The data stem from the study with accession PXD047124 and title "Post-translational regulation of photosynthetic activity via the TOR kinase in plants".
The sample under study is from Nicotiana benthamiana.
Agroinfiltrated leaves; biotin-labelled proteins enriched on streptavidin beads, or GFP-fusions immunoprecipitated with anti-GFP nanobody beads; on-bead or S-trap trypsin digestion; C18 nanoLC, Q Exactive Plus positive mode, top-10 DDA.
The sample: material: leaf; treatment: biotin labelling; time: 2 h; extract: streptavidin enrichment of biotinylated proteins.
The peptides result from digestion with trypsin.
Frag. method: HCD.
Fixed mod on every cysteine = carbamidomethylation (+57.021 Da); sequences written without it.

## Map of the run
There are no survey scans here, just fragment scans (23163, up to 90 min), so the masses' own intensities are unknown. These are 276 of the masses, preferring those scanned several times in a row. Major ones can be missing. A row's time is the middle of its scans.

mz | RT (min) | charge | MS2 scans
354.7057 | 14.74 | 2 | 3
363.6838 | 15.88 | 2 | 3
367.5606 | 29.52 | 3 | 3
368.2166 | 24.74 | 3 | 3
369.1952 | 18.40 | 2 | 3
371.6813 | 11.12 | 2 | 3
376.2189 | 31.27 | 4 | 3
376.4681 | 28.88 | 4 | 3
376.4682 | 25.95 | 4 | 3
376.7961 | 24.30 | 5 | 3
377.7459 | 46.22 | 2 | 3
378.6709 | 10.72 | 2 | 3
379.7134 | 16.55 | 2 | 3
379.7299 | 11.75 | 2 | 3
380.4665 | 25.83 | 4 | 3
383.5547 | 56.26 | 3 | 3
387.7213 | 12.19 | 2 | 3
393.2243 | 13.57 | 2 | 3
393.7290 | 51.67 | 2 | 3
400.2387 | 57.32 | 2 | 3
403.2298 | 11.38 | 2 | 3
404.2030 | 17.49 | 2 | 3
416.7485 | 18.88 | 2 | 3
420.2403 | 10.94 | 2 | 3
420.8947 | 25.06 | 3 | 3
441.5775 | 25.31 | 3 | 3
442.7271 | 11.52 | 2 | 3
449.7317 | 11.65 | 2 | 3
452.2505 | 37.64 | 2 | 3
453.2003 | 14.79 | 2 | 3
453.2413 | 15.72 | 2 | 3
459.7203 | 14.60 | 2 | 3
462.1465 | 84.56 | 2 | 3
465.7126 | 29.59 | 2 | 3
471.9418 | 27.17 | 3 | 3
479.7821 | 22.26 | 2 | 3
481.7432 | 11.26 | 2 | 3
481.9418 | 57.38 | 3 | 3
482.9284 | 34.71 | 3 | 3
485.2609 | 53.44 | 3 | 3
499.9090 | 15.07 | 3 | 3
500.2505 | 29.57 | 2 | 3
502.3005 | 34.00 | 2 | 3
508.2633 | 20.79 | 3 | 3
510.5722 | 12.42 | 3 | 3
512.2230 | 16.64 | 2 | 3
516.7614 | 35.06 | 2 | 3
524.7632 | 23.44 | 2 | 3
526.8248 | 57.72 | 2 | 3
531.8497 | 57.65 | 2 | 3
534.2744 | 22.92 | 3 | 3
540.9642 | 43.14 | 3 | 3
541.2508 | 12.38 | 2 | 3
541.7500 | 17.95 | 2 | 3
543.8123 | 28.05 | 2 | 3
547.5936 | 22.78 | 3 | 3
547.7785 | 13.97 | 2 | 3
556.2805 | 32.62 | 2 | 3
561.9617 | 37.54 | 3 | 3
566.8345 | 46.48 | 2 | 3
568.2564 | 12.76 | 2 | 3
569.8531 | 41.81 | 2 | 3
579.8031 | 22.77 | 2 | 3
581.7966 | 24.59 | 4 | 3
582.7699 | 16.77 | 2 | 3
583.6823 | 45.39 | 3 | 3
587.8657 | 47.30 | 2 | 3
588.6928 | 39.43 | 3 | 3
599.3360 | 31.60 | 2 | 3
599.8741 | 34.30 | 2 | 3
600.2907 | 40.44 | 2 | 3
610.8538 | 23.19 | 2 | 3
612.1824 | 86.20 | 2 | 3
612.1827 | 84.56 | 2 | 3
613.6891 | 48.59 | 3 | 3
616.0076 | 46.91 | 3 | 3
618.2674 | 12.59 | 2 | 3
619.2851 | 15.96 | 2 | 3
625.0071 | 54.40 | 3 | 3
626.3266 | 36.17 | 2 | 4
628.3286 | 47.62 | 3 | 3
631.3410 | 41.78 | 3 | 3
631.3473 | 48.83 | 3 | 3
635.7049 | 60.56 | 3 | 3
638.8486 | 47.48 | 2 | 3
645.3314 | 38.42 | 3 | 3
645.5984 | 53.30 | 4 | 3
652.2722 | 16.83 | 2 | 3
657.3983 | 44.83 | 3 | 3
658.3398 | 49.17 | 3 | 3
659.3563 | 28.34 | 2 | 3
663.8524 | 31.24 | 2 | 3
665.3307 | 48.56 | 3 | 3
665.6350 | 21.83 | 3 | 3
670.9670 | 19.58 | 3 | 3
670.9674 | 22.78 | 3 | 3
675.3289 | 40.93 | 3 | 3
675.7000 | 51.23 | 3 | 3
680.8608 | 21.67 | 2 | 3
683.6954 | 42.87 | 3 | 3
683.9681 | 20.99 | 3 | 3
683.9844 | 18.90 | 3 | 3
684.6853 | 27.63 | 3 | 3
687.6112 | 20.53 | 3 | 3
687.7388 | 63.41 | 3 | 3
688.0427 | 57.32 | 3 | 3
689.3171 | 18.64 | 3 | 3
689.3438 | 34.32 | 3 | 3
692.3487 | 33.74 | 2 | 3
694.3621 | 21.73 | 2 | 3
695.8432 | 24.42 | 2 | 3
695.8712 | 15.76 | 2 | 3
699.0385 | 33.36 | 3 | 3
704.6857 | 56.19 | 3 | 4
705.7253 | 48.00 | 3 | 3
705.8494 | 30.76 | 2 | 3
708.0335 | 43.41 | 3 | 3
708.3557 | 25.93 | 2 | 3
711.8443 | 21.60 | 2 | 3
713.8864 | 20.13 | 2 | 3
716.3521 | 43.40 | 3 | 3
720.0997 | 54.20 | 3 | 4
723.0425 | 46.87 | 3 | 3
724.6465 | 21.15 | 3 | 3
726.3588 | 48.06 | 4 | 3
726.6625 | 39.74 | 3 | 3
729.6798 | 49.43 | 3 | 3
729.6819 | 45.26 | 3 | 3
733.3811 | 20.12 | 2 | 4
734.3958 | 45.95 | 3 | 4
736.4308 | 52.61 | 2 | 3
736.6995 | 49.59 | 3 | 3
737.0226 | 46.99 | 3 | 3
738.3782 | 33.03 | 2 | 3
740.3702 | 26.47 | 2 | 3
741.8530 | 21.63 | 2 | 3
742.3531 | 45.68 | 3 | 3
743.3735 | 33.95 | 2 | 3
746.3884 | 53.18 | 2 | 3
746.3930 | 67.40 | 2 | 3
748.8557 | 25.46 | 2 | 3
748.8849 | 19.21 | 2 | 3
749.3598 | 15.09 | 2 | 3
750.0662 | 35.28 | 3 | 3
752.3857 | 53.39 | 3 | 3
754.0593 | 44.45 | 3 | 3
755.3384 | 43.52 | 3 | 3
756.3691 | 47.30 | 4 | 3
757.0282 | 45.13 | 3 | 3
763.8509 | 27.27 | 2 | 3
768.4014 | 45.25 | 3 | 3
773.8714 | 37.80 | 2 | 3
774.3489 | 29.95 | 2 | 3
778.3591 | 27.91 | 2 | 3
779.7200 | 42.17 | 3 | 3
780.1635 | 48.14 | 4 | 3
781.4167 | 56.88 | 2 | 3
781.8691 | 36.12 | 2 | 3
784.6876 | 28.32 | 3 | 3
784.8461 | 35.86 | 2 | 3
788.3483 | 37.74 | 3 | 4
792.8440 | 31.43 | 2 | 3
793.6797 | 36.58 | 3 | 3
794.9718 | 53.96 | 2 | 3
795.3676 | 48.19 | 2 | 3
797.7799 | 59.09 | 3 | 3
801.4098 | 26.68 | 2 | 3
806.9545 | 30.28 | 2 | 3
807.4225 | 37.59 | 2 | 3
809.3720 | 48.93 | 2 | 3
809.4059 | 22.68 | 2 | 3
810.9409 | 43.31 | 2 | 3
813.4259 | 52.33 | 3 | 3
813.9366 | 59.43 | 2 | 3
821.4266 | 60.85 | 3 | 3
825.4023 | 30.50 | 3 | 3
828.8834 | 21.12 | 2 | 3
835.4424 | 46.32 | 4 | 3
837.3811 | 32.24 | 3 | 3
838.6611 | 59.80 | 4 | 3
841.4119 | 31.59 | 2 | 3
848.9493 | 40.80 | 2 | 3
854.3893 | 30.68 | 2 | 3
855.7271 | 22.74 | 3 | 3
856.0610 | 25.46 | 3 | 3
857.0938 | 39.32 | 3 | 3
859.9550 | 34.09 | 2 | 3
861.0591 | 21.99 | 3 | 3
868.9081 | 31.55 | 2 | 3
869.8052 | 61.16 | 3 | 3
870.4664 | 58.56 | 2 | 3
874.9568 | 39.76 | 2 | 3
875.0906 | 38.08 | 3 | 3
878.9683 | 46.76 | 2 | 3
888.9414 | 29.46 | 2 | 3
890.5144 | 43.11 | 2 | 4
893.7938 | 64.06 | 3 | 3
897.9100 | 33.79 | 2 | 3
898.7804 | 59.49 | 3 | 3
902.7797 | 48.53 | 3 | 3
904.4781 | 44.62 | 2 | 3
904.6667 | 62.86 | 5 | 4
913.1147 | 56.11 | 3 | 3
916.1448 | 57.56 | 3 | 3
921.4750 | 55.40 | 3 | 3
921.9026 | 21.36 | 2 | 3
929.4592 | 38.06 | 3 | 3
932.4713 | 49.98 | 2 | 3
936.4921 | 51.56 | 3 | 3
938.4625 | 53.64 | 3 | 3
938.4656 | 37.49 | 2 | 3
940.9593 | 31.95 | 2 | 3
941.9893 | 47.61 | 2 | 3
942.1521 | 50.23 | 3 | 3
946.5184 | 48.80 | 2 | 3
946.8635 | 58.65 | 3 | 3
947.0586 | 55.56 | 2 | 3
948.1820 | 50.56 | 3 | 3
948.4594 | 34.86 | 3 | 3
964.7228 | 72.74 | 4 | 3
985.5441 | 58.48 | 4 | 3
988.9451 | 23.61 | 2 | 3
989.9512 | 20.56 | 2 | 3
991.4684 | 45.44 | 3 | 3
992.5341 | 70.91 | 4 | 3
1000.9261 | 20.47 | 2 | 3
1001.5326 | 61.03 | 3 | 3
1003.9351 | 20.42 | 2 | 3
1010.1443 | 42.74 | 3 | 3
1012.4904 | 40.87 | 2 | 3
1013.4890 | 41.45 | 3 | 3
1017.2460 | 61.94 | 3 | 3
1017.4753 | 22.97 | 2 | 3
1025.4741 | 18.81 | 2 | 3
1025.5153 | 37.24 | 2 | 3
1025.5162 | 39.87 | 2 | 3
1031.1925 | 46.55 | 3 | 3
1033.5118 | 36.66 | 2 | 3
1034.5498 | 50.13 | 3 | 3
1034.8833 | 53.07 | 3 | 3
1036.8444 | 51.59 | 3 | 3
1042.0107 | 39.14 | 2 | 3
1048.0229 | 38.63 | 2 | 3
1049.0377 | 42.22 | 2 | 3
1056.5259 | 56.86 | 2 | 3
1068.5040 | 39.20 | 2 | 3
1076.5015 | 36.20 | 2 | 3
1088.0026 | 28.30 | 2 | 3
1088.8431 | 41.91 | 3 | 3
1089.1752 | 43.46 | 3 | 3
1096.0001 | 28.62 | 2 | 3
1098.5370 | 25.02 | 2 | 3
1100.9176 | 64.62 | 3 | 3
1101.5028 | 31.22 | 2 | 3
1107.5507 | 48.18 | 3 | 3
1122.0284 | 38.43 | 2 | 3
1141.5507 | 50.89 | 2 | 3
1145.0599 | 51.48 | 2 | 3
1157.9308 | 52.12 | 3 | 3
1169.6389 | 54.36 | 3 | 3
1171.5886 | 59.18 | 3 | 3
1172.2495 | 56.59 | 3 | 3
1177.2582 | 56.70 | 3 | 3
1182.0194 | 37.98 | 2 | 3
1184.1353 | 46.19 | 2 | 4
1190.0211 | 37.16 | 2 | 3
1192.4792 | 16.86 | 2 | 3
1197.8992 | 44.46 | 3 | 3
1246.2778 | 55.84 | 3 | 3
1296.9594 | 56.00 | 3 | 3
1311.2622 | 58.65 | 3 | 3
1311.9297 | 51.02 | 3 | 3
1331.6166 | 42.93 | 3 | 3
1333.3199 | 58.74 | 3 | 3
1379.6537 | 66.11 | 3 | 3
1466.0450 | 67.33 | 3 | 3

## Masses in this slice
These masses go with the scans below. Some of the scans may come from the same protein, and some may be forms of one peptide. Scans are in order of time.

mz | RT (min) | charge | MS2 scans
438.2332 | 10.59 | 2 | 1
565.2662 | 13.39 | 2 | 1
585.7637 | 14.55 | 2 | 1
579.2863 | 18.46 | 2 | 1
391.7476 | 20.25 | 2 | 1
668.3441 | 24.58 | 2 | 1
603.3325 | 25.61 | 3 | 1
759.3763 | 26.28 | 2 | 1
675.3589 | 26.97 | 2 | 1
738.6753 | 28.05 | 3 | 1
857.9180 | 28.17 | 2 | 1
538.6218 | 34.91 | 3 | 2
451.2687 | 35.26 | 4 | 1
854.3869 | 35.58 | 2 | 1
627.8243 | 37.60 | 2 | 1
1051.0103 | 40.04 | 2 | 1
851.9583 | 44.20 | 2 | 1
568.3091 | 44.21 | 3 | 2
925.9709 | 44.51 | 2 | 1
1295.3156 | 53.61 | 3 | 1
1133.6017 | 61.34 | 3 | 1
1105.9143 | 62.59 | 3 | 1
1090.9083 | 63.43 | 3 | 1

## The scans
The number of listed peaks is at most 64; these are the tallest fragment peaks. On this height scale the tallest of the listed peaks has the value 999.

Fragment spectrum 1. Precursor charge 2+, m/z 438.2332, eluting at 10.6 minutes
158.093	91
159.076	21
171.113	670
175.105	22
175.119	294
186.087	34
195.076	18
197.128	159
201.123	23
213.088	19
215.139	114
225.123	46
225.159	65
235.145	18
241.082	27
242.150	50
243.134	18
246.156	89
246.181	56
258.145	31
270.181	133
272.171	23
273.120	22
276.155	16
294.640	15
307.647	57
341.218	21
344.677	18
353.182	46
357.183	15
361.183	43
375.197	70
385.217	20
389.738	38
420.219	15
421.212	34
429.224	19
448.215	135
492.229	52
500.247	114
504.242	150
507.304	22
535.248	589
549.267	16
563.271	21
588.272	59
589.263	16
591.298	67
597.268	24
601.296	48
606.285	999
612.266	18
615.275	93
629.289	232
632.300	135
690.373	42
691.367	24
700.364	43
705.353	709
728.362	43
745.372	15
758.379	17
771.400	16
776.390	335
Peak identities: 158.093: y1-NH3, 159.076: internal AS, 171.113: b2, 175.119: y1, 242.150: internal AVA, 258.145: internal VAS, 270.181: b3, 273.120: y2-NH3, 294.640: y6-H2O++, 341.218: b4, 353.182: y7++, 361.183: y3, 429.224: precursor-H2O++, 448.215: y4, 535.248: y5, 588.272: y6-H2O, 589.263: y6-NH3, 606.285: y6, 705.353: y7, 758.379: y8-H2O, 776.390: y8
Sequences that fit:
#1 VAVASSADR - firm, 99%
Protein: NHL repeat-containing protein 2 (LOC107775778, A0A1S3YFK6, Nicotiana tabacum)

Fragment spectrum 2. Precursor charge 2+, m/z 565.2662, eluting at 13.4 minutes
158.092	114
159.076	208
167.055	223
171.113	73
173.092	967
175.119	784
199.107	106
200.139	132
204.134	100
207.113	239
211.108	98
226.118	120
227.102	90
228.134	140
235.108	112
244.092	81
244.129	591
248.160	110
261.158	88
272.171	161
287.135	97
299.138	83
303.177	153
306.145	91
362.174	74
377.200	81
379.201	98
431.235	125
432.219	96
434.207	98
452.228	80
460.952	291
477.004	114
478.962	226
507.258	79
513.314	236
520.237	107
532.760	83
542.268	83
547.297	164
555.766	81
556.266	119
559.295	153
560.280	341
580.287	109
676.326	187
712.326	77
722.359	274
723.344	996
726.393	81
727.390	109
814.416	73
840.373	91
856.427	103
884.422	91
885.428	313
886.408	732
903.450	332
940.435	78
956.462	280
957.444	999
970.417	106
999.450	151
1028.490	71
Peak identities: 158.092: y1-NH3, 173.092: b2, 175.119: y1, 207.113: internal AY-CO, 226.118: b3-H2O, 235.108: internal AY, 244.129: b3, 303.177: y3, 306.145: internal AAY, 362.174: y6++, 431.235: y4, 556.266: precursor-H2O++, 560.280: y5, 723.344: y6, 886.408: y7, 957.444: y8, 1028.490: y9
Sequences that fit:
#1 TAAYYQ(+0.98)QGAR - fair, 70%
#2 TAAYYQQ(+0.98)GAR - speculative, 25%
Protein: a variant or close relative of Fructose-bisphosphate aldolase (LOC107767559, A0A1S3XQ62, Nicotiana tabacum)

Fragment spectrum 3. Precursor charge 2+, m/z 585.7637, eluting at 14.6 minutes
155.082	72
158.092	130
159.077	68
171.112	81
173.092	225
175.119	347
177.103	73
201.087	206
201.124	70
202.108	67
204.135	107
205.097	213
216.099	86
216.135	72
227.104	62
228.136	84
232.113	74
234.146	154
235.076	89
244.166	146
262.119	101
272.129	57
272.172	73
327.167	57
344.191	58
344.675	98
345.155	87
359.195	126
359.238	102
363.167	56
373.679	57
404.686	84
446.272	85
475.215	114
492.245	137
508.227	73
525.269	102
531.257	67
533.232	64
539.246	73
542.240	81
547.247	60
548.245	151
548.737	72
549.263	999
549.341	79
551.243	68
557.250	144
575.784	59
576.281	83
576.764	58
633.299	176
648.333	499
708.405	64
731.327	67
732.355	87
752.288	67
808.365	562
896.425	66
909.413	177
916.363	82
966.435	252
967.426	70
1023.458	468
Peak identities: 158.092: y1-NH3, 159.077: internal GT, 175.119: y1, 177.103: a2, 205.097: b2, 216.099: internal GGT, 262.119: b3, 345.155: b4-H2O, 363.167: b4, 404.686: y7++, 475.215: y4-NH3, 492.245: y4, 531.257: y5-H2O, 549.263: y5, 576.764: precursor-H2O++, 648.333: y6, 808.365: y7, 909.413: y8, 966.435: y9, 1023.458: y10
Sequences that fit:
#1 FGGTCVGTSER - firm, 99%
Protein: Bifunctional aspartokinase/homoserine dehydrogenase, chloroplastic-like (LOC104226285, A0A1U7WD14, Nicotiana sylvestris)

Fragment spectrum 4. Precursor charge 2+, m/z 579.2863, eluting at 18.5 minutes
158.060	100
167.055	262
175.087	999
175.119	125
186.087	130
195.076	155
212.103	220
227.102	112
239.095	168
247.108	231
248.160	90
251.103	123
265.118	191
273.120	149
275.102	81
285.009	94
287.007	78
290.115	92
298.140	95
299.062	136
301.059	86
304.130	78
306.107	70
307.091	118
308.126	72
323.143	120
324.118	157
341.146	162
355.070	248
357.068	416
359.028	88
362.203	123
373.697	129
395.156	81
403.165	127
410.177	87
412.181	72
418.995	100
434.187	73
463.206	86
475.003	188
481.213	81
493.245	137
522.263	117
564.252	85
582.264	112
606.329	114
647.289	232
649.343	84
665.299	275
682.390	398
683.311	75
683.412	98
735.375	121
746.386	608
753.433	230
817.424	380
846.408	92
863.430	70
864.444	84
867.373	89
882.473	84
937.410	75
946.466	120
Peak identities: 175.119: y1, 195.076: b2-NH3, 212.103: b2, 273.120: y2-NH3, 298.140: internal PEA, 324.118: b3-NH3, 341.146: b3, 373.697: y6++, 395.156: b4-NH3, 412.181: b4, 522.263: y9++, 682.390: y6-CH4SO, 746.386: y6, 817.424: y7, 882.473: y8-CH4SO, 946.466: y8
Sequences that fit:
#1 NPEAPVM(+15.99)LDR - firm, 98%
Protein: a variant or close relative of Catechol O-methyltransferase (OMT I-b, Q04065, Nicotiana tabacum)

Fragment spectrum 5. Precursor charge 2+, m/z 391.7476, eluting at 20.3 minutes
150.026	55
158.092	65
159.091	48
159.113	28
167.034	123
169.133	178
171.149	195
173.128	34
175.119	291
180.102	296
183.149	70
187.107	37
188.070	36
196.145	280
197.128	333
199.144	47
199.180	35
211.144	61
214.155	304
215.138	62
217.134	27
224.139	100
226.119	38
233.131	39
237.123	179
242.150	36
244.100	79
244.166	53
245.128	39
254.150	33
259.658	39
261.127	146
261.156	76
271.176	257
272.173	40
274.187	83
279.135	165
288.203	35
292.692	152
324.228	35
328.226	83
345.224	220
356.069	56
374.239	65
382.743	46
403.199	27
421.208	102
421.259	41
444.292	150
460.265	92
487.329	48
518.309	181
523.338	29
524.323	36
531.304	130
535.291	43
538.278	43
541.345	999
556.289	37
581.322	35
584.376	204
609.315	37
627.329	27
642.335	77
Peak identities: 158.092: y1-NH3, 175.119: y1, 214.155: a2, 224.139: b2-H2O, 242.150: b2, 254.150: internal PVG, 271.176: y5++, 288.203: y2, 345.224: y3, 382.743: precursor-H2O++, 444.292: y4, 524.323: y5-NH3, 541.345: y5
Sequences that fit:
#1 QLPVGLR - firm, 99%
Protein: Uncharacterized protein LOC104239698 isoform X1 (LOC104239698, A0A1U7Y0E6, Nicotiana sylvestris)

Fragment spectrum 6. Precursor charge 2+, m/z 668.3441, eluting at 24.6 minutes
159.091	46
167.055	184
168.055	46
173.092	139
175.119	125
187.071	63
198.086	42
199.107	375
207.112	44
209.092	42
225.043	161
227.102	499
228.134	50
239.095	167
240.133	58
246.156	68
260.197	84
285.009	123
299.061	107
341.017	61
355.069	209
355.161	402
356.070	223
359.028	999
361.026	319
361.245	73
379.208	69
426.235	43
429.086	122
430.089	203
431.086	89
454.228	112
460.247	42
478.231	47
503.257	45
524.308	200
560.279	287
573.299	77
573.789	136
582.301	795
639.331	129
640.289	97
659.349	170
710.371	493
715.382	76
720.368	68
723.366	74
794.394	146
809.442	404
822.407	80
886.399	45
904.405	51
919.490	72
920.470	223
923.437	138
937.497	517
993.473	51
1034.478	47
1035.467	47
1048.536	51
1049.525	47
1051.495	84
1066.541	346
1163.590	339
Peak identities: 173.092: b2, 187.071: internal AD, 199.107: internal TP, 209.092: internal PE-H2O, 227.102: internal PE, 228.134: internal QV, 260.197: y2, 355.161: internal PEQ, 361.245: y3, 454.228: internal PEQV, 460.247: y8-H2O++, 524.308: y4, 573.299: y10-H2O++, 573.789: y10-NH3++, 582.301: y10++, 639.331: y5, 640.289: internal PEQVAD, 710.371: y6, 809.442: y7, 919.490: y8-H2O, 920.470: y8-NH3, 937.497: y8, 1048.536: y9-H2O, 1066.541: y9, 1163.590: y10
Sequences that fit:
#1 ATPEQVADYTLK - firm, 99%
Protein: a variant or close relative of Fructose-bisphosphate aldolase (LOC107767559, A0A1S3XQ62, Nicotiana tabacum)

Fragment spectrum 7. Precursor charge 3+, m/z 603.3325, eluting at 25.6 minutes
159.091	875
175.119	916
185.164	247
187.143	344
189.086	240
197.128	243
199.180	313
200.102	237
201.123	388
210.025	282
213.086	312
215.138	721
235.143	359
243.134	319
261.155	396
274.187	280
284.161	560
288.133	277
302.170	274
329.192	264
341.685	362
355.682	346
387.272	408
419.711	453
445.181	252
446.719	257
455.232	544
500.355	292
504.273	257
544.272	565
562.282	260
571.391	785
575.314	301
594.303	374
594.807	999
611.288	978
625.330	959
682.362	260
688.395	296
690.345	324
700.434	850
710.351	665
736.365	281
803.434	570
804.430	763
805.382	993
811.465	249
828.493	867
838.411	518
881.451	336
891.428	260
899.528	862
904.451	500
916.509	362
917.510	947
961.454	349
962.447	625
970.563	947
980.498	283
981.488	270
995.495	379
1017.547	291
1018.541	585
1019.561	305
Peak identities: 175.119: y1, 274.187: y2, 355.682: b7++, 387.272: y3, 419.711: b8++, 446.719: b9-NH3++, 455.232: b9++, 500.355: y4, 571.391: y5, 611.288: b6, 682.362: a7, 700.434: y6, 710.351: b7, 811.465: y7-NH3, 828.493: y7, 838.411: b8, 899.528: y8, 970.563: y9
Sequences that fit:
#1 GGRPENVQAAQEALLVR - firm, 99%
Protein: a variant or close relative of Fructose-bisphosphate aldolase (LOC107767559, A0A1S3XQ62, Nicotiana tabacum)

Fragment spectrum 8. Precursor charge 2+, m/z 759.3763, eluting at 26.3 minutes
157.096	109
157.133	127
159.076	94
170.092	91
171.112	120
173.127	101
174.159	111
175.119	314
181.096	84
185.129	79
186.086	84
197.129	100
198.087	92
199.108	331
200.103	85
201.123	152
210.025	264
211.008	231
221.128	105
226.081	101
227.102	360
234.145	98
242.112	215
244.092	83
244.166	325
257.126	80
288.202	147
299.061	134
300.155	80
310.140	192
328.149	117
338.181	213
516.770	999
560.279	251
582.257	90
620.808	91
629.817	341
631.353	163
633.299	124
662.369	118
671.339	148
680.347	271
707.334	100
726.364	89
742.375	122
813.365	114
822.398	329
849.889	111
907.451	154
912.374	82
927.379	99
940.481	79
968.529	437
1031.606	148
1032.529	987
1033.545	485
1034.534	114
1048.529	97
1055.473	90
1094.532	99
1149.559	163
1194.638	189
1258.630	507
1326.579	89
Peak identities: 159.076: b2, 175.119: y1, 242.112: b3-H2O, 288.202: y2, 310.140: internal TPE-H2O, 328.149: internal TPE, 516.770: y8++, 620.808: y10-H2O++, 629.817: y10++, 662.369: y5, 671.339: y11-H2O++, 680.347: y11++, 822.398: y6, 968.529: y8-CH4SO, 1032.529: y8, 1194.638: y10-CH4SO, 1258.630: y10
Sequences that fit:
#1 ASTPEPLCQVM(+15.99)LR - firm, 99%
Protein: Lactoylglutathione lyase (LOC104211361, A0A1U7V151, Nicotiana sylvestris)

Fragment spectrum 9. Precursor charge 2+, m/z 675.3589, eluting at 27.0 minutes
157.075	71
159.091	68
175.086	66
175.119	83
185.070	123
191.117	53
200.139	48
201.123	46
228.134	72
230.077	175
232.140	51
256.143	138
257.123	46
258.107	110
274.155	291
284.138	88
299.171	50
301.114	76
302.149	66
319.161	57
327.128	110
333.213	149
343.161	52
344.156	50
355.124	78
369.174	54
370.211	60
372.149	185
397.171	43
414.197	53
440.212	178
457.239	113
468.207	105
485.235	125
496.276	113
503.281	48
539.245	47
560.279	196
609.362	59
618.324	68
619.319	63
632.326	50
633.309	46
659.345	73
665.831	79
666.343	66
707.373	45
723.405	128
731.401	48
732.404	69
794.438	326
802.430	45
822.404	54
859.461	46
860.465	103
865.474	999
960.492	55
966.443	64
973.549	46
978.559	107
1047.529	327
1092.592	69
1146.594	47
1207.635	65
Peak identities: 200.139: internal NI-CO, 228.134: internal NI, 230.077: internal DN, 257.123: internal AAN, 258.107: b3, 299.171: internal NIA, 301.114: internal ADN, 333.213: y3, 343.161: internal DNI, 344.156: a4, 355.124: b4-NH3, 372.149: b4, 414.197: internal ADNI, 457.239: a5, 468.207: b5-NH3, 485.235: b5, 496.276: y4, 539.245: b6-NH3, 609.362: y5, 666.343: precursor-H2O++, 723.405: y6, 794.438: y7, 865.474: y8, 978.559: y9, 1092.592: y10, 1207.635: y11
Sequences that fit:
#1 AADNIAANLYSVK - firm, 99%
Protein: Photosystem II stability/assembly factor (LOC104218441, A0A1U7VZ06, Nicotiana sylvestris)

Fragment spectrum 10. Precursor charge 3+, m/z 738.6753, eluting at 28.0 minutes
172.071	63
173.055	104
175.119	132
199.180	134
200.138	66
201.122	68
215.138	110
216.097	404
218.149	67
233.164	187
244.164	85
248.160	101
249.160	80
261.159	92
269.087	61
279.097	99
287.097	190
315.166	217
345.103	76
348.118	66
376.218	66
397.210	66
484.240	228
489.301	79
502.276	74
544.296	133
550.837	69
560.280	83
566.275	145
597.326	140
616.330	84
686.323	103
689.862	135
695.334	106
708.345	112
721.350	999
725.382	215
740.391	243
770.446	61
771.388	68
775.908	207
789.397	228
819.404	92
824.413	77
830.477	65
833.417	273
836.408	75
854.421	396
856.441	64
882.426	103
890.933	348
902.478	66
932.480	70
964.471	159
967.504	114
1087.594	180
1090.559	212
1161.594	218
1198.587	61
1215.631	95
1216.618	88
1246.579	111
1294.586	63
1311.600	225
Peak identities: 173.055: b2, 200.138: y2-H2O, 201.122: y2-NH3, 218.149: y2, 269.087: b3-H2O, 287.097: b3, 315.166: y3-NH3, 616.330: y11++, 689.862: y12++, 740.391: y13++, 775.908: y14++, 824.413: y15-H2O++, 833.417: y15++, 882.426: y16-NH3++, 890.933: y16++, 964.471: y17++
Sequences that fit:
#1 DGNFDDATFNRPQGLAYNAK - good, 90%
Protein: NHL repeat-containing protein 2 (LOC107775778, A0A1S3YFK6, Nicotiana tabacum)

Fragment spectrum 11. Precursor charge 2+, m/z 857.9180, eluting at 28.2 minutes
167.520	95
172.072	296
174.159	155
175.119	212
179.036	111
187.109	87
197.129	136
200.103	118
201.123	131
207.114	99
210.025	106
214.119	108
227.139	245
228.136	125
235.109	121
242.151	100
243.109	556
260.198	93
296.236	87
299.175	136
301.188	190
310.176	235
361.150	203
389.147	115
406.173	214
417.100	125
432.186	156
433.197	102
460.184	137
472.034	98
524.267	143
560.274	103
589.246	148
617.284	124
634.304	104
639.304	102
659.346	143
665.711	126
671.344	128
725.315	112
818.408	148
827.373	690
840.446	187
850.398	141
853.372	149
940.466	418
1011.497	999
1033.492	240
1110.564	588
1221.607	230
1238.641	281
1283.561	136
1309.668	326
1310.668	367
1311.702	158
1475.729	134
Peak identities: 172.072: b2, 200.103: internal AQ, 201.123: internal IS, 207.114: internal AY-CO, 228.136: internal QV, 235.109: internal AY, 243.109: b3, 310.176: y2, 389.147: b4-NH3, 406.173: b4, 460.184: b5-NH3, 524.267: y4, 639.304: y5, 827.373: y7, 940.466: y8, 1011.497: y9, 1110.564: y10, 1221.607: y11-NH3, 1238.641: y11, 1309.668: y12, 1310.668: y12 13C
Sequences that fit:
#1 GNAYAQVAISTDDVYK - firm, 99%
Protein: Lactoylglutathione lyase (LOC104211361, A0A1U7V151, Nicotiana sylvestris)

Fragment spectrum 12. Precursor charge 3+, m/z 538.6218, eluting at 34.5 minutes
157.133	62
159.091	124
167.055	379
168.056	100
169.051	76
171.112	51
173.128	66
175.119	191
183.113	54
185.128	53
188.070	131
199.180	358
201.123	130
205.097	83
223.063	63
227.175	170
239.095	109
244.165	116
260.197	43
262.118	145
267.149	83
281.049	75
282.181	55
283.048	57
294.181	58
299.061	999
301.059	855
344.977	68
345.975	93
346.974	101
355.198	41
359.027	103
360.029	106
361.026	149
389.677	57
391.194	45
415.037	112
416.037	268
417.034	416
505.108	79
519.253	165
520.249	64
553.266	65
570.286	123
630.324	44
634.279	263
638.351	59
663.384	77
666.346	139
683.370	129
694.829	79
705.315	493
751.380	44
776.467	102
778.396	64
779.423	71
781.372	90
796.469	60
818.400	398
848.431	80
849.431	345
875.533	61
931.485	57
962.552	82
Peak identities: 171.112: b2, 175.119: y1, 267.149: b3-H2O, 391.194: y3, 519.253: y4, 553.266: b6-NH3, 570.286: b6, 634.279: y5, 666.346: b7-NH3, 683.370: b7, 705.315: y6, 779.423: b8-NH3, 818.400: y7, 931.485: y8
Sequences that fit:
#1 IGNVADIIIADQSER - firm, 99%
Protein: Bifunctional aspartokinase/homoserine dehydrogenase, chloroplastic-like (LOC104226285, A0A1U7WD14, Nicotiana sylvestris)

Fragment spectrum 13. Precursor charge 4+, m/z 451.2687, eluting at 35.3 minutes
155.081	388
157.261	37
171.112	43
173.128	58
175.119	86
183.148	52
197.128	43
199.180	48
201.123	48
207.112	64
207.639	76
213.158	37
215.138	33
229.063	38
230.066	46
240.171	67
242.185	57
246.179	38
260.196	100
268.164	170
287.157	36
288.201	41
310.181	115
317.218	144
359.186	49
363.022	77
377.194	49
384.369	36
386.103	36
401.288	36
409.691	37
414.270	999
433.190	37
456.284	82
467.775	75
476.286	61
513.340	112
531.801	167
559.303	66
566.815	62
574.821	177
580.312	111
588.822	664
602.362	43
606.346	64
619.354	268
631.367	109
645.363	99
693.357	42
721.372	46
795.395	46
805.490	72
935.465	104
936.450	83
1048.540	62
Peak identities: 155.081: internal PG, 171.112: internal GI, 197.128: internal VP, 207.639: y4++, 213.158: internal IV, 242.185: b2, 260.196: y2, 268.164: internal PGI, 317.218: y3, 414.270: y4, 456.284: b4, 467.775: b8++, 513.340: y5, 531.801: b9++, 559.303: y10-NH3++, 580.312: b10-NH3++, 588.822: b10++, 645.363: b11++, 805.490: b7
Sequences that fit:
#1 KIVDVLHEQNIVPGIK - firm, 99%
Protein: a variant or close relative of Fructose-bisphosphate aldolase (LOC107767559, A0A1S3XQ62, Nicotiana tabacum)

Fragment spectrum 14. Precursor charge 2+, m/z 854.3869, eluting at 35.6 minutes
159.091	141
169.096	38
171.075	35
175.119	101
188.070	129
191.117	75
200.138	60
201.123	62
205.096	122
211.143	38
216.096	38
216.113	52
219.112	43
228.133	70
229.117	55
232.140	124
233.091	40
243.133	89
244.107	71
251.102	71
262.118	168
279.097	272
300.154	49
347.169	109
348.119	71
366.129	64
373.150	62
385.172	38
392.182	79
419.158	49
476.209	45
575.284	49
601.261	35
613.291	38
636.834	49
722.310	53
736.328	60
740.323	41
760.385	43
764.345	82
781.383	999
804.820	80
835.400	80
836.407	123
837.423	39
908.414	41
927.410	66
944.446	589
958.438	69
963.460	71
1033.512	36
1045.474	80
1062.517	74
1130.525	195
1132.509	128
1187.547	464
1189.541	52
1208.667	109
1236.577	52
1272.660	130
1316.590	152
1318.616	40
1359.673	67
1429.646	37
Peak identities: 159.091: imm(W), 169.096: internal PA, 175.119: y1, 201.123: internal DL-CO, 216.113: internal GW-CO, 229.117: internal DL, 243.133: internal LE, 244.107: internal GW, 251.102: a2, 279.097: b2, 300.154: internal LEG, 373.150: internal EGW, 392.182: b3, 613.291: y5, 781.383: y7, 944.446: y8, 1130.525: y9, 1187.547: y10, 1316.590: y11
Sequences that fit:
#1 YDLEGWYPASSTYR - firm, 99%
Protein: serine--tRNA ligase (LOC104233086, A0A1U7WXP3, Nicotiana sylvestris)

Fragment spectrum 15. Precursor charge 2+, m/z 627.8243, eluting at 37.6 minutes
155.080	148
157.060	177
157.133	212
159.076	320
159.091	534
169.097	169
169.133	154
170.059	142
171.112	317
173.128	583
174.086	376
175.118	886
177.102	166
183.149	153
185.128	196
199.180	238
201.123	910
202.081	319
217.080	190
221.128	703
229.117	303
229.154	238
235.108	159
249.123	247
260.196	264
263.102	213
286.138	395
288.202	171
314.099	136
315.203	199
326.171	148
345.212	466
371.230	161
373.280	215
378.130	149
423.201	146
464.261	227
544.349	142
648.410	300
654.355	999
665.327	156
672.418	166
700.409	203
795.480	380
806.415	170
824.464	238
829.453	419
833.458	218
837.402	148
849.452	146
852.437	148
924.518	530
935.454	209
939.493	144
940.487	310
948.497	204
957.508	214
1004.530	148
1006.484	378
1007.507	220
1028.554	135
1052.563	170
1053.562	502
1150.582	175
Peak identities: 174.086: a2, 202.081: b2, 260.196: y2, 314.099: b3-NH3, 373.280: y3, 648.410: y5, 795.480: y6, 924.518: y7, 1053.562: y8
Sequences that fit:
#1 NSEEFFQLLK - firm, 99%
Protein: serine--tRNA ligase (LOC104233086, A0A1U7WXP3, Nicotiana sylvestris)

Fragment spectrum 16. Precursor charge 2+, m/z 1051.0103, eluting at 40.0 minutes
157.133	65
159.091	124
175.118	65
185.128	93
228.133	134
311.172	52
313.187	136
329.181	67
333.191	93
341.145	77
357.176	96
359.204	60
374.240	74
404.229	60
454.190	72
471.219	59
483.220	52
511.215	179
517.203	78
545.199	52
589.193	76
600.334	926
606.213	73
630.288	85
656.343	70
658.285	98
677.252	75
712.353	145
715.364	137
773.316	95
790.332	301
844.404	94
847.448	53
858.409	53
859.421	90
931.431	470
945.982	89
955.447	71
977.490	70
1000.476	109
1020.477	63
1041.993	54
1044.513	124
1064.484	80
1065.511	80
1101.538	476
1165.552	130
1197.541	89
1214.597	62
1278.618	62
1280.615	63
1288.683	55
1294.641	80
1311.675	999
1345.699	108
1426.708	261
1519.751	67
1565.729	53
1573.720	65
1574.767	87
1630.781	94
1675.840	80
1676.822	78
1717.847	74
Peak identities: no assignments
Sequences that fit: unknown

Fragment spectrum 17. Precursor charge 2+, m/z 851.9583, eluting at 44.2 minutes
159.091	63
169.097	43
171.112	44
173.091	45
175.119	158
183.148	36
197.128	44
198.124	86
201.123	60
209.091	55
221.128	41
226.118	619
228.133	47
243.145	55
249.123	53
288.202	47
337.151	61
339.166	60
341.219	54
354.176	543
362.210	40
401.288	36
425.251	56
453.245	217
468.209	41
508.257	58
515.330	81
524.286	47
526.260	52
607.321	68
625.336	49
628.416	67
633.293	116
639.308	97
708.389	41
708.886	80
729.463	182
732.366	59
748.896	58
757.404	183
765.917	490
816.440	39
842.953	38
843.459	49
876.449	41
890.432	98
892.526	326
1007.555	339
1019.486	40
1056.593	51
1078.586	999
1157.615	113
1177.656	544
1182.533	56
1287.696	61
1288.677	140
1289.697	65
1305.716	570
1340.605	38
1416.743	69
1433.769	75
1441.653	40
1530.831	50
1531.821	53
Peak identities: 171.112: internal VA, 173.091: b2, 175.119: y1, 198.124: internal PQ-CO, 226.118: internal PQ, 228.133: internal QV, 288.202: y2, 341.219: internal LNL, 354.176: internal PQQ, 401.288: y3, 453.245: internal PQQV, 508.257: b5-H2O, 515.330: y4, 524.286: internal PQQVA, 526.260: b5, 607.321: b6-H2O, 625.336: b6, 628.416: y5, 639.308: internal PQQVAD, 708.389: y12-H2O++, 708.886: y12-NH3++, 729.463: y6, 757.404: y13-NH3++, 765.917: y13++, 816.440: y14++, 842.953: precursor-H2O++, 843.459: precursor-H2O++ 13C, 892.526: y7, 1007.555: y8, 1078.586: y9, 1177.656: y10, 1287.696: y11-H2O, 1288.677: y11-NH3, 1305.716: y11, 1416.743: y12-NH3, 1433.769: y12, 1530.831: y13
Sequences that fit:
#1 ATPQQVADYTLNLLR - firm, 99%
Protein: a variant or close relative of Fructose-bisphosphate aldolase (LOC107767559, A0A1S3XQ62, Nicotiana tabacum)

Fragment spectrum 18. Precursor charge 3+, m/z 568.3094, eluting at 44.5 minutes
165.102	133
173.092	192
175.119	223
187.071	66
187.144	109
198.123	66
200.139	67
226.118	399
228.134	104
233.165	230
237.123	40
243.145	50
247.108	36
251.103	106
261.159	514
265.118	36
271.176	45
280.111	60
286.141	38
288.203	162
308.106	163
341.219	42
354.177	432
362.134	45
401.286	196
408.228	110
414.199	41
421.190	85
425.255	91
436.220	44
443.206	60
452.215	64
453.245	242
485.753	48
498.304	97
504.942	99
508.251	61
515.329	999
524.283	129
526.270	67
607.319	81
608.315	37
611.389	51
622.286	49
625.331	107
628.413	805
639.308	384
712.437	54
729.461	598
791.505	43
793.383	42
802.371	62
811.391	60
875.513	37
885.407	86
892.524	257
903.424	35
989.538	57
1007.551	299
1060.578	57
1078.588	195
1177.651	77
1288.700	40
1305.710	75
The same neutral mass as scan 17, in a different charge state and at about the same time. Recurring here: that scan's y4, y5, y6, y7, y8, y9, y10 and y11.
Peak identities: 173.092: b2, 175.119: y1, 187.071: internal AD, 198.123: internal PQ-CO, 200.139: internal QV-CO, 226.118: internal PQ, 228.134: internal QV, 237.123: internal YT-CO, 247.108: internal YT-H2O, 265.118: internal YT, 271.176: y2-NH3, 286.141: internal VAD, 288.203: y2, 341.219: internal LNL, 354.177: internal PQQ, 401.286: y3, 414.199: internal QVAD, 453.245: internal PQQV, 498.304: y4-NH3, 508.251: b5-H2O, 515.329: y4, 524.283: internal PQQVA, 607.319: b6-H2O, 611.389: y5-NH3, 625.331: b6, 628.413: y5, 639.308: internal PQQVAD, 712.437: y6-NH3, 729.461: y6, 793.383: b8-H2O, 811.391: b8, 892.524: y7, 989.538: y8-H2O, 1007.551: y8, 1060.578: y9-H2O, 1078.588: y9, 1177.651: y10, 1305.710: y11
Sequences that fit:
#1 ATPQQVADYTLNLLR - firm, 99%
Protein: a variant or close relative of Fructose-bisphosphate aldolase (LOC107767559, A0A1S3XQ62, Nicotiana tabacum)

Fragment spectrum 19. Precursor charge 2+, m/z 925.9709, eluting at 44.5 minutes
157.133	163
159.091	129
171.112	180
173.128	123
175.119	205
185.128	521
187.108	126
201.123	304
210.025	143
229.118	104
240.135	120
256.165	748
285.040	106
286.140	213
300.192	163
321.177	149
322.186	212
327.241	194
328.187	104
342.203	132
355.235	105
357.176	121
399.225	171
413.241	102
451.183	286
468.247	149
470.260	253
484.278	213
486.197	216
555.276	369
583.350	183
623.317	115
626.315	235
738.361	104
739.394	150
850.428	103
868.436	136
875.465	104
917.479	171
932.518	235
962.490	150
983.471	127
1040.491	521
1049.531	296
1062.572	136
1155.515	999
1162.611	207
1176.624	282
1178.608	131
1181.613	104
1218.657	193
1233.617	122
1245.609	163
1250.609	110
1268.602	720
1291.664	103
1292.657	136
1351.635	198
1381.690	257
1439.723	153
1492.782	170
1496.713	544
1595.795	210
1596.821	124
Peak identities: 157.133: a2, 171.112: internal AV, 185.128: b2, 201.123: internal DL-CO, 229.118: internal DL, 256.165: b3, 286.140: internal AVD, 321.177: y3, 327.241: a4, 328.187: internal VDL, 342.203: internal DLL, 355.235: b4, 357.176: internal AAVD, 399.225: internal AVDL, 468.247: y4, 470.260: b5, 555.276: y5, 583.350: b6, 626.315: y6, 739.394: y7, 850.428: y8-H2O, 868.436: y8, 983.471: y9, 1040.491: y10, 1155.515: y11, 1250.609: y12-H2O, 1268.602: y12, 1381.690: y13, 1496.713: y14, 1595.795: y15
Sequences that fit:
#1 LAAVDLLDGDELASFSSK - firm, 99%
Protein: Bifunctional aspartokinase/homoserine dehydrogenase, chloroplastic-like (LOC104226285, A0A1U7WD14, Nicotiana sylvestris)

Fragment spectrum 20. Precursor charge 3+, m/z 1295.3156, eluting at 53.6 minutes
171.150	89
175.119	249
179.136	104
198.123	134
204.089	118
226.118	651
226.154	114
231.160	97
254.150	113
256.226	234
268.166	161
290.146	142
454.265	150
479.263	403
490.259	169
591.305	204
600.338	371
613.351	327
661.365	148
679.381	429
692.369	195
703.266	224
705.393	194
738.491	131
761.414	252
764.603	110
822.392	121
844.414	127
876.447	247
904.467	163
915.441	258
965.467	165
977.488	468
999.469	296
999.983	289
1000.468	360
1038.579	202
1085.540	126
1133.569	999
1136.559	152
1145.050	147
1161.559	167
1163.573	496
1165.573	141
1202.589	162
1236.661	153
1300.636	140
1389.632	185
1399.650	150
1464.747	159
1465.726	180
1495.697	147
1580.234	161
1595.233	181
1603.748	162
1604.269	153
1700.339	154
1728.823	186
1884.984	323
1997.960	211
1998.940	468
Peak identities: 268.166: internal LPG, 591.305: y11-NH3++, 600.338: y5, 613.351: b5, 844.414: y7, 915.441: y8, 999.469: y19++, 1038.579: b10, 1085.540: y10, 1236.661: b12, 1728.823: y16, 1884.984: b18, 1997.960: y19
Sequences that fit:
#1 KGQWLPGLASPTYLDGSLPGDNGFDPLGLAEDPENLK isolated at M+2 - tentative, 50%
#2 KGQWLPGLASPTYLDGSLPGDN(+0.98)GFDPLGLAEDPENLK isolated at M+1 - speculative, 35%
Protein: Chlorophyll a-b binding protein, chloroplastic (LOC104223812, A0A1U7W0R6, Nicotiana sylvestris)

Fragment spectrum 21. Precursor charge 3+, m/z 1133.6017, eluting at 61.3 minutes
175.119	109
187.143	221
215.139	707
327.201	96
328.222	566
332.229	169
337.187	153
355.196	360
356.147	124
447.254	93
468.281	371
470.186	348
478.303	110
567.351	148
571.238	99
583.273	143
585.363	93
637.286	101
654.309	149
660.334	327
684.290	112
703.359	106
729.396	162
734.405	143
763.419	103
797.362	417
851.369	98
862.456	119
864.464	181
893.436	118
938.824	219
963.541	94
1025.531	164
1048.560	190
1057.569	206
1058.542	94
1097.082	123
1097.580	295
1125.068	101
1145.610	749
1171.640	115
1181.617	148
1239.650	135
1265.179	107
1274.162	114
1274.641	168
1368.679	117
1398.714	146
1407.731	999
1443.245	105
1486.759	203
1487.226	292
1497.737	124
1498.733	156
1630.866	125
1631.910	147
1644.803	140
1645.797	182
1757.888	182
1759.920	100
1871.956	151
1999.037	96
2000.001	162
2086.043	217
Peak identities: 187.143: a2, 215.139: b2, 328.222: b3, 332.229: y3, 355.196: internal VSAP, 447.254: y4, 567.351: b6-H2O, 585.363: b6, 734.405: y7, 862.456: y8, 1025.531: y9, 1181.617: y21++, 1239.650: y11, 1274.162: y23++, 1368.679: y12, 1398.714: y26-H2O++, 1407.731: y26++, 1443.245: y27++, 1486.759: y28++, 1497.737: y13, 1498.733: y13 13C, 1644.803: y14, 1645.797: y14 13C, 1757.888: y15, 1999.037: y18, 2086.043: y19
Sequences that fit:
#1 TLLVSAPGLGQYISGAILFEETLYQSTVDGKK - good, 90%
Protein: a variant or close relative of Fructose-bisphosphate aldolase (LOC107767559, A0A1S3XQ62, Nicotiana tabacum)

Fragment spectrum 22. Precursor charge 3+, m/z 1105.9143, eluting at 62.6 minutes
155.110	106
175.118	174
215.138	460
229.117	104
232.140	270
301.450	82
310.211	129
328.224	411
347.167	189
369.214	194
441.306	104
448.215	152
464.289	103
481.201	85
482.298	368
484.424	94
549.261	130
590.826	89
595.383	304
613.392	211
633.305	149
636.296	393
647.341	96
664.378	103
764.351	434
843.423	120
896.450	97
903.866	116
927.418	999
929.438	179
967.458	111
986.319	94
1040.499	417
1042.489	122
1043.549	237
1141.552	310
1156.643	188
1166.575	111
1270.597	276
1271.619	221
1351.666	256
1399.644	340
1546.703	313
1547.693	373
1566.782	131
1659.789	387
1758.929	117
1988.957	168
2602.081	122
Peak identities: 175.118: y1, 215.138: b2, 232.140: y2, 310.211: b3-H2O, 328.224: b3, 347.167: y3, 441.306: b4, 448.215: y4, 549.261: y5, 595.383: b6-H2O, 613.392: b6, 636.296: y6, 764.351: y7, 927.418: y8, 1040.499: y9, 1141.552: y10, 1270.597: y11, 1351.666: y25++, 1399.644: y12, 1546.703: y13, 1547.693: y13 13C, 1659.789: y14
Sequences that fit:
#1 TLLITAPGLGQYVSGAILFEETLYQSTTDGR isolated at M+1 - firm, 99%
Protein: a variant or close relative of Fructose-bisphosphate aldolase (LOC107767559, A0A1S3XQ62, Nicotiana tabacum)

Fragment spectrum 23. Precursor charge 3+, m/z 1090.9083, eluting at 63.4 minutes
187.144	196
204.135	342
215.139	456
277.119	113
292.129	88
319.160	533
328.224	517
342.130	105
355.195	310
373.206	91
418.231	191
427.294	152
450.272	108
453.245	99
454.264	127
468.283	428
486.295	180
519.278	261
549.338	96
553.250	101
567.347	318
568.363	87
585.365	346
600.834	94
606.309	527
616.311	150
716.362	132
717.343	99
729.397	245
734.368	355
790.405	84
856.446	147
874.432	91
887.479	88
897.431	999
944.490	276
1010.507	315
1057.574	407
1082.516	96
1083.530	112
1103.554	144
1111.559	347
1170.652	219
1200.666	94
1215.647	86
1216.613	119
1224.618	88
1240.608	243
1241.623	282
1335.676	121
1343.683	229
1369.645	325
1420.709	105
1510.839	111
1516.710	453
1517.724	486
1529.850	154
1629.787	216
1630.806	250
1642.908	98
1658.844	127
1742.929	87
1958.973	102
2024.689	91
Relative to scan 21, this peptide measures about 128.08 Da lighter. Recurring here: scan 21's b2, b3 and b6. Moved by the same mass: scan 21's y8 to 734.368 (y7 here), y9 to 897.431 (y8 here), y11 to 1111.559 (y10 here), y12 to 1240.608 (y11 here), y13 to 1369.645 (y12 here).
Peak identities: 187.144: a2, 204.135: y2, 215.139: b2, 277.119: internal FE, 292.129: internal QY, 319.160: y3, 328.224: b3, 355.195: internal VSAP, 418.231: y4, 427.294: b4, 453.245: internal PGLGQ, 519.278: y5, 567.347: b6-H2O, 585.365: b6, 606.309: y6, 616.311: internal PGLGQY, 716.362: y7-H2O, 717.343: y7-NH3, 734.368: y7, 897.431: y8, 1010.507: y9, 1111.559: y10, 1200.666: b12, 1240.608: y11, 1343.683: y25++, 1369.645: y12, 1510.839: b16-H2O, 1516.710: y13, 1517.724: y13 13C, 1629.787: y14
Sequences that fit:
#1 TLLVSAPGLGQYISGAILFEETLYQSTVDGK - firm, 99%
Protein: a variant or close relative of Fructose-bisphosphate aldolase (LOC107767559, A0A1S3XQ62, Nicotiana tabacum)

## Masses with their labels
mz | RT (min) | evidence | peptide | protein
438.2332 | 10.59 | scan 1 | VAVASSADR | NHL repeat-containing protein 2 (A0A1S3YFK6)
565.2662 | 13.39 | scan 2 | TAAYYQ(+0.98)QGAR (site uncertain) | a variant or close relative of Fructose-bisphosphate aldolase (A0A1S3XQ62)
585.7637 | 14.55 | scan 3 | FGGTCVGTSER | Bifunctional aspartokinase/homoserine dehydrogenase, chloroplastic-like (A0A1U7WD14)
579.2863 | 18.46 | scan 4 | NPEAPVM(+15.99)LDR | a variant or close relative of OMT I-b
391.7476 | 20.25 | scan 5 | QLPVGLR | Uncharacterized protein LOC104239698 isoform X1 (A0A1U7Y0E6)
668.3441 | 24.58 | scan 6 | ATPEQVADYTLK | a variant or close relative of Fructose-bisphosphate aldolase (A0A1S3XQ62)
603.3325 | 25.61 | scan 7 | GGRPENVQAAQEALLVR | a variant or close relative of Fructose-bisphosphate aldolase (A0A1S3XQ62)
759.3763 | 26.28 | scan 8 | ASTPEPLCQVM(+15.99)LR | Lactoylglutathione lyase (A0A1U7V151)
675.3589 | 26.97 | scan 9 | AADNIAANLYSVK | Photosystem II stability/assembly factor (A0A1U7VZ06)
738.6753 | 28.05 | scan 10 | DGNFDDATFNRPQGLAYNAK | NHL repeat-containing protein 2 (A0A1S3YFK6)
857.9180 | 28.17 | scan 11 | GNAYAQVAISTDDVYK | Lactoylglutathione lyase (A0A1U7V151)
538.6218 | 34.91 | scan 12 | IGNVADIIIADQSER | Bifunctional aspartokinase/homoserine dehydrogenase, chloroplastic-like (A0A1U7WD14)
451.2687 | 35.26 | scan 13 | KIVDVLHEQNIVPGIK | a variant or close relative of Fructose-bisphosphate aldolase (A0A1S3XQ62)
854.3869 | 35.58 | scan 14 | YDLEGWYPASSTYR | serine--tRNA ligase (A0A1U7WXP3)
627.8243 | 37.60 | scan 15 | NSEEFFQLLK | serine--tRNA ligase (A0A1U7WXP3)
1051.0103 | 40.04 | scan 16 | unassigned | -
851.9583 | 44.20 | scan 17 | ATPQQVADYTLNLLR | a variant or close relative of Fructose-bisphosphate aldolase (A0A1S3XQ62)
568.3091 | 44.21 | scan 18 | ATPQQVADYTLNLLR | a variant or close relative of Fructose-bisphosphate aldolase (A0A1S3XQ62)
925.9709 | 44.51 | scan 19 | LAAVDLLDGDELASFSSK | Bifunctional aspartokinase/homoserine dehydrogenase, chloroplastic-like (A0A1U7WD14)
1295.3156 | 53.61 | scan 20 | KGQWLPGLASPTYLDGSLPGDNGFDPLGLAEDPENLK isolated at M+2 (uncertain) | Chlorophyll a-b binding protein, chloroplastic (A0A1U7W0R6)
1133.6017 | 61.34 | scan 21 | TLLVSAPGLGQYISGAILFEETLYQSTVDGKK | a variant or close relative of Fructose-bisphosphate aldolase (A0A1S3XQ62)
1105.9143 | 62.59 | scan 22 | TLLITAPGLGQYVSGAILFEETLYQSTTDGR isolated at M+1 | a variant or close relative of Fructose-bisphosphate aldolase (A0A1S3XQ62)
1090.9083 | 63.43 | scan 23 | TLLVSAPGLGQYISGAILFEETLYQSTVDGK | a variant or close relative of Fructose-bisphosphate aldolase (A0A1S3XQ62)

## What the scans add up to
- Scans 1 and 10: 2 peptides of NHL repeat-containing protein 2 (LOC107775778, A0A1S3YFK6, Nicotiana tabacum). These scans cover residues 179-187 and 641-660 of its 1080 residues.
- Scans 2, 6, 7, 13, 17, 18, 21, 22 and 23: 8 peptides of Fructose-bisphosphate aldolase (LOC107767559, A0A1S3XQ62, Nicotiana tabacum) or of its close relatives.
- Scans 3, 12 and 19: 3 peptides of Bifunctional aspartokinase/homoserine dehydrogenase, chloroplastic-like (LOC104226285, A0A1U7WD14, Nicotiana sylvestris). These scans cover residues 95-120 and 162-179 of its 919 residues.
- Scans 8 and 11: 2 peptides of Lactoylglutathione lyase (LOC104211361, A0A1U7V151, Nicotiana sylvestris). These scans cover residues 149-161 and 221-236 of its 293 residues.
- Scans 14 and 15: 2 peptides of serine--tRNA ligase (LOC104233086, A0A1U7WXP3, Nicotiana sylvestris). These scans cover residues 311-320 and 341-354 of its 447 residues.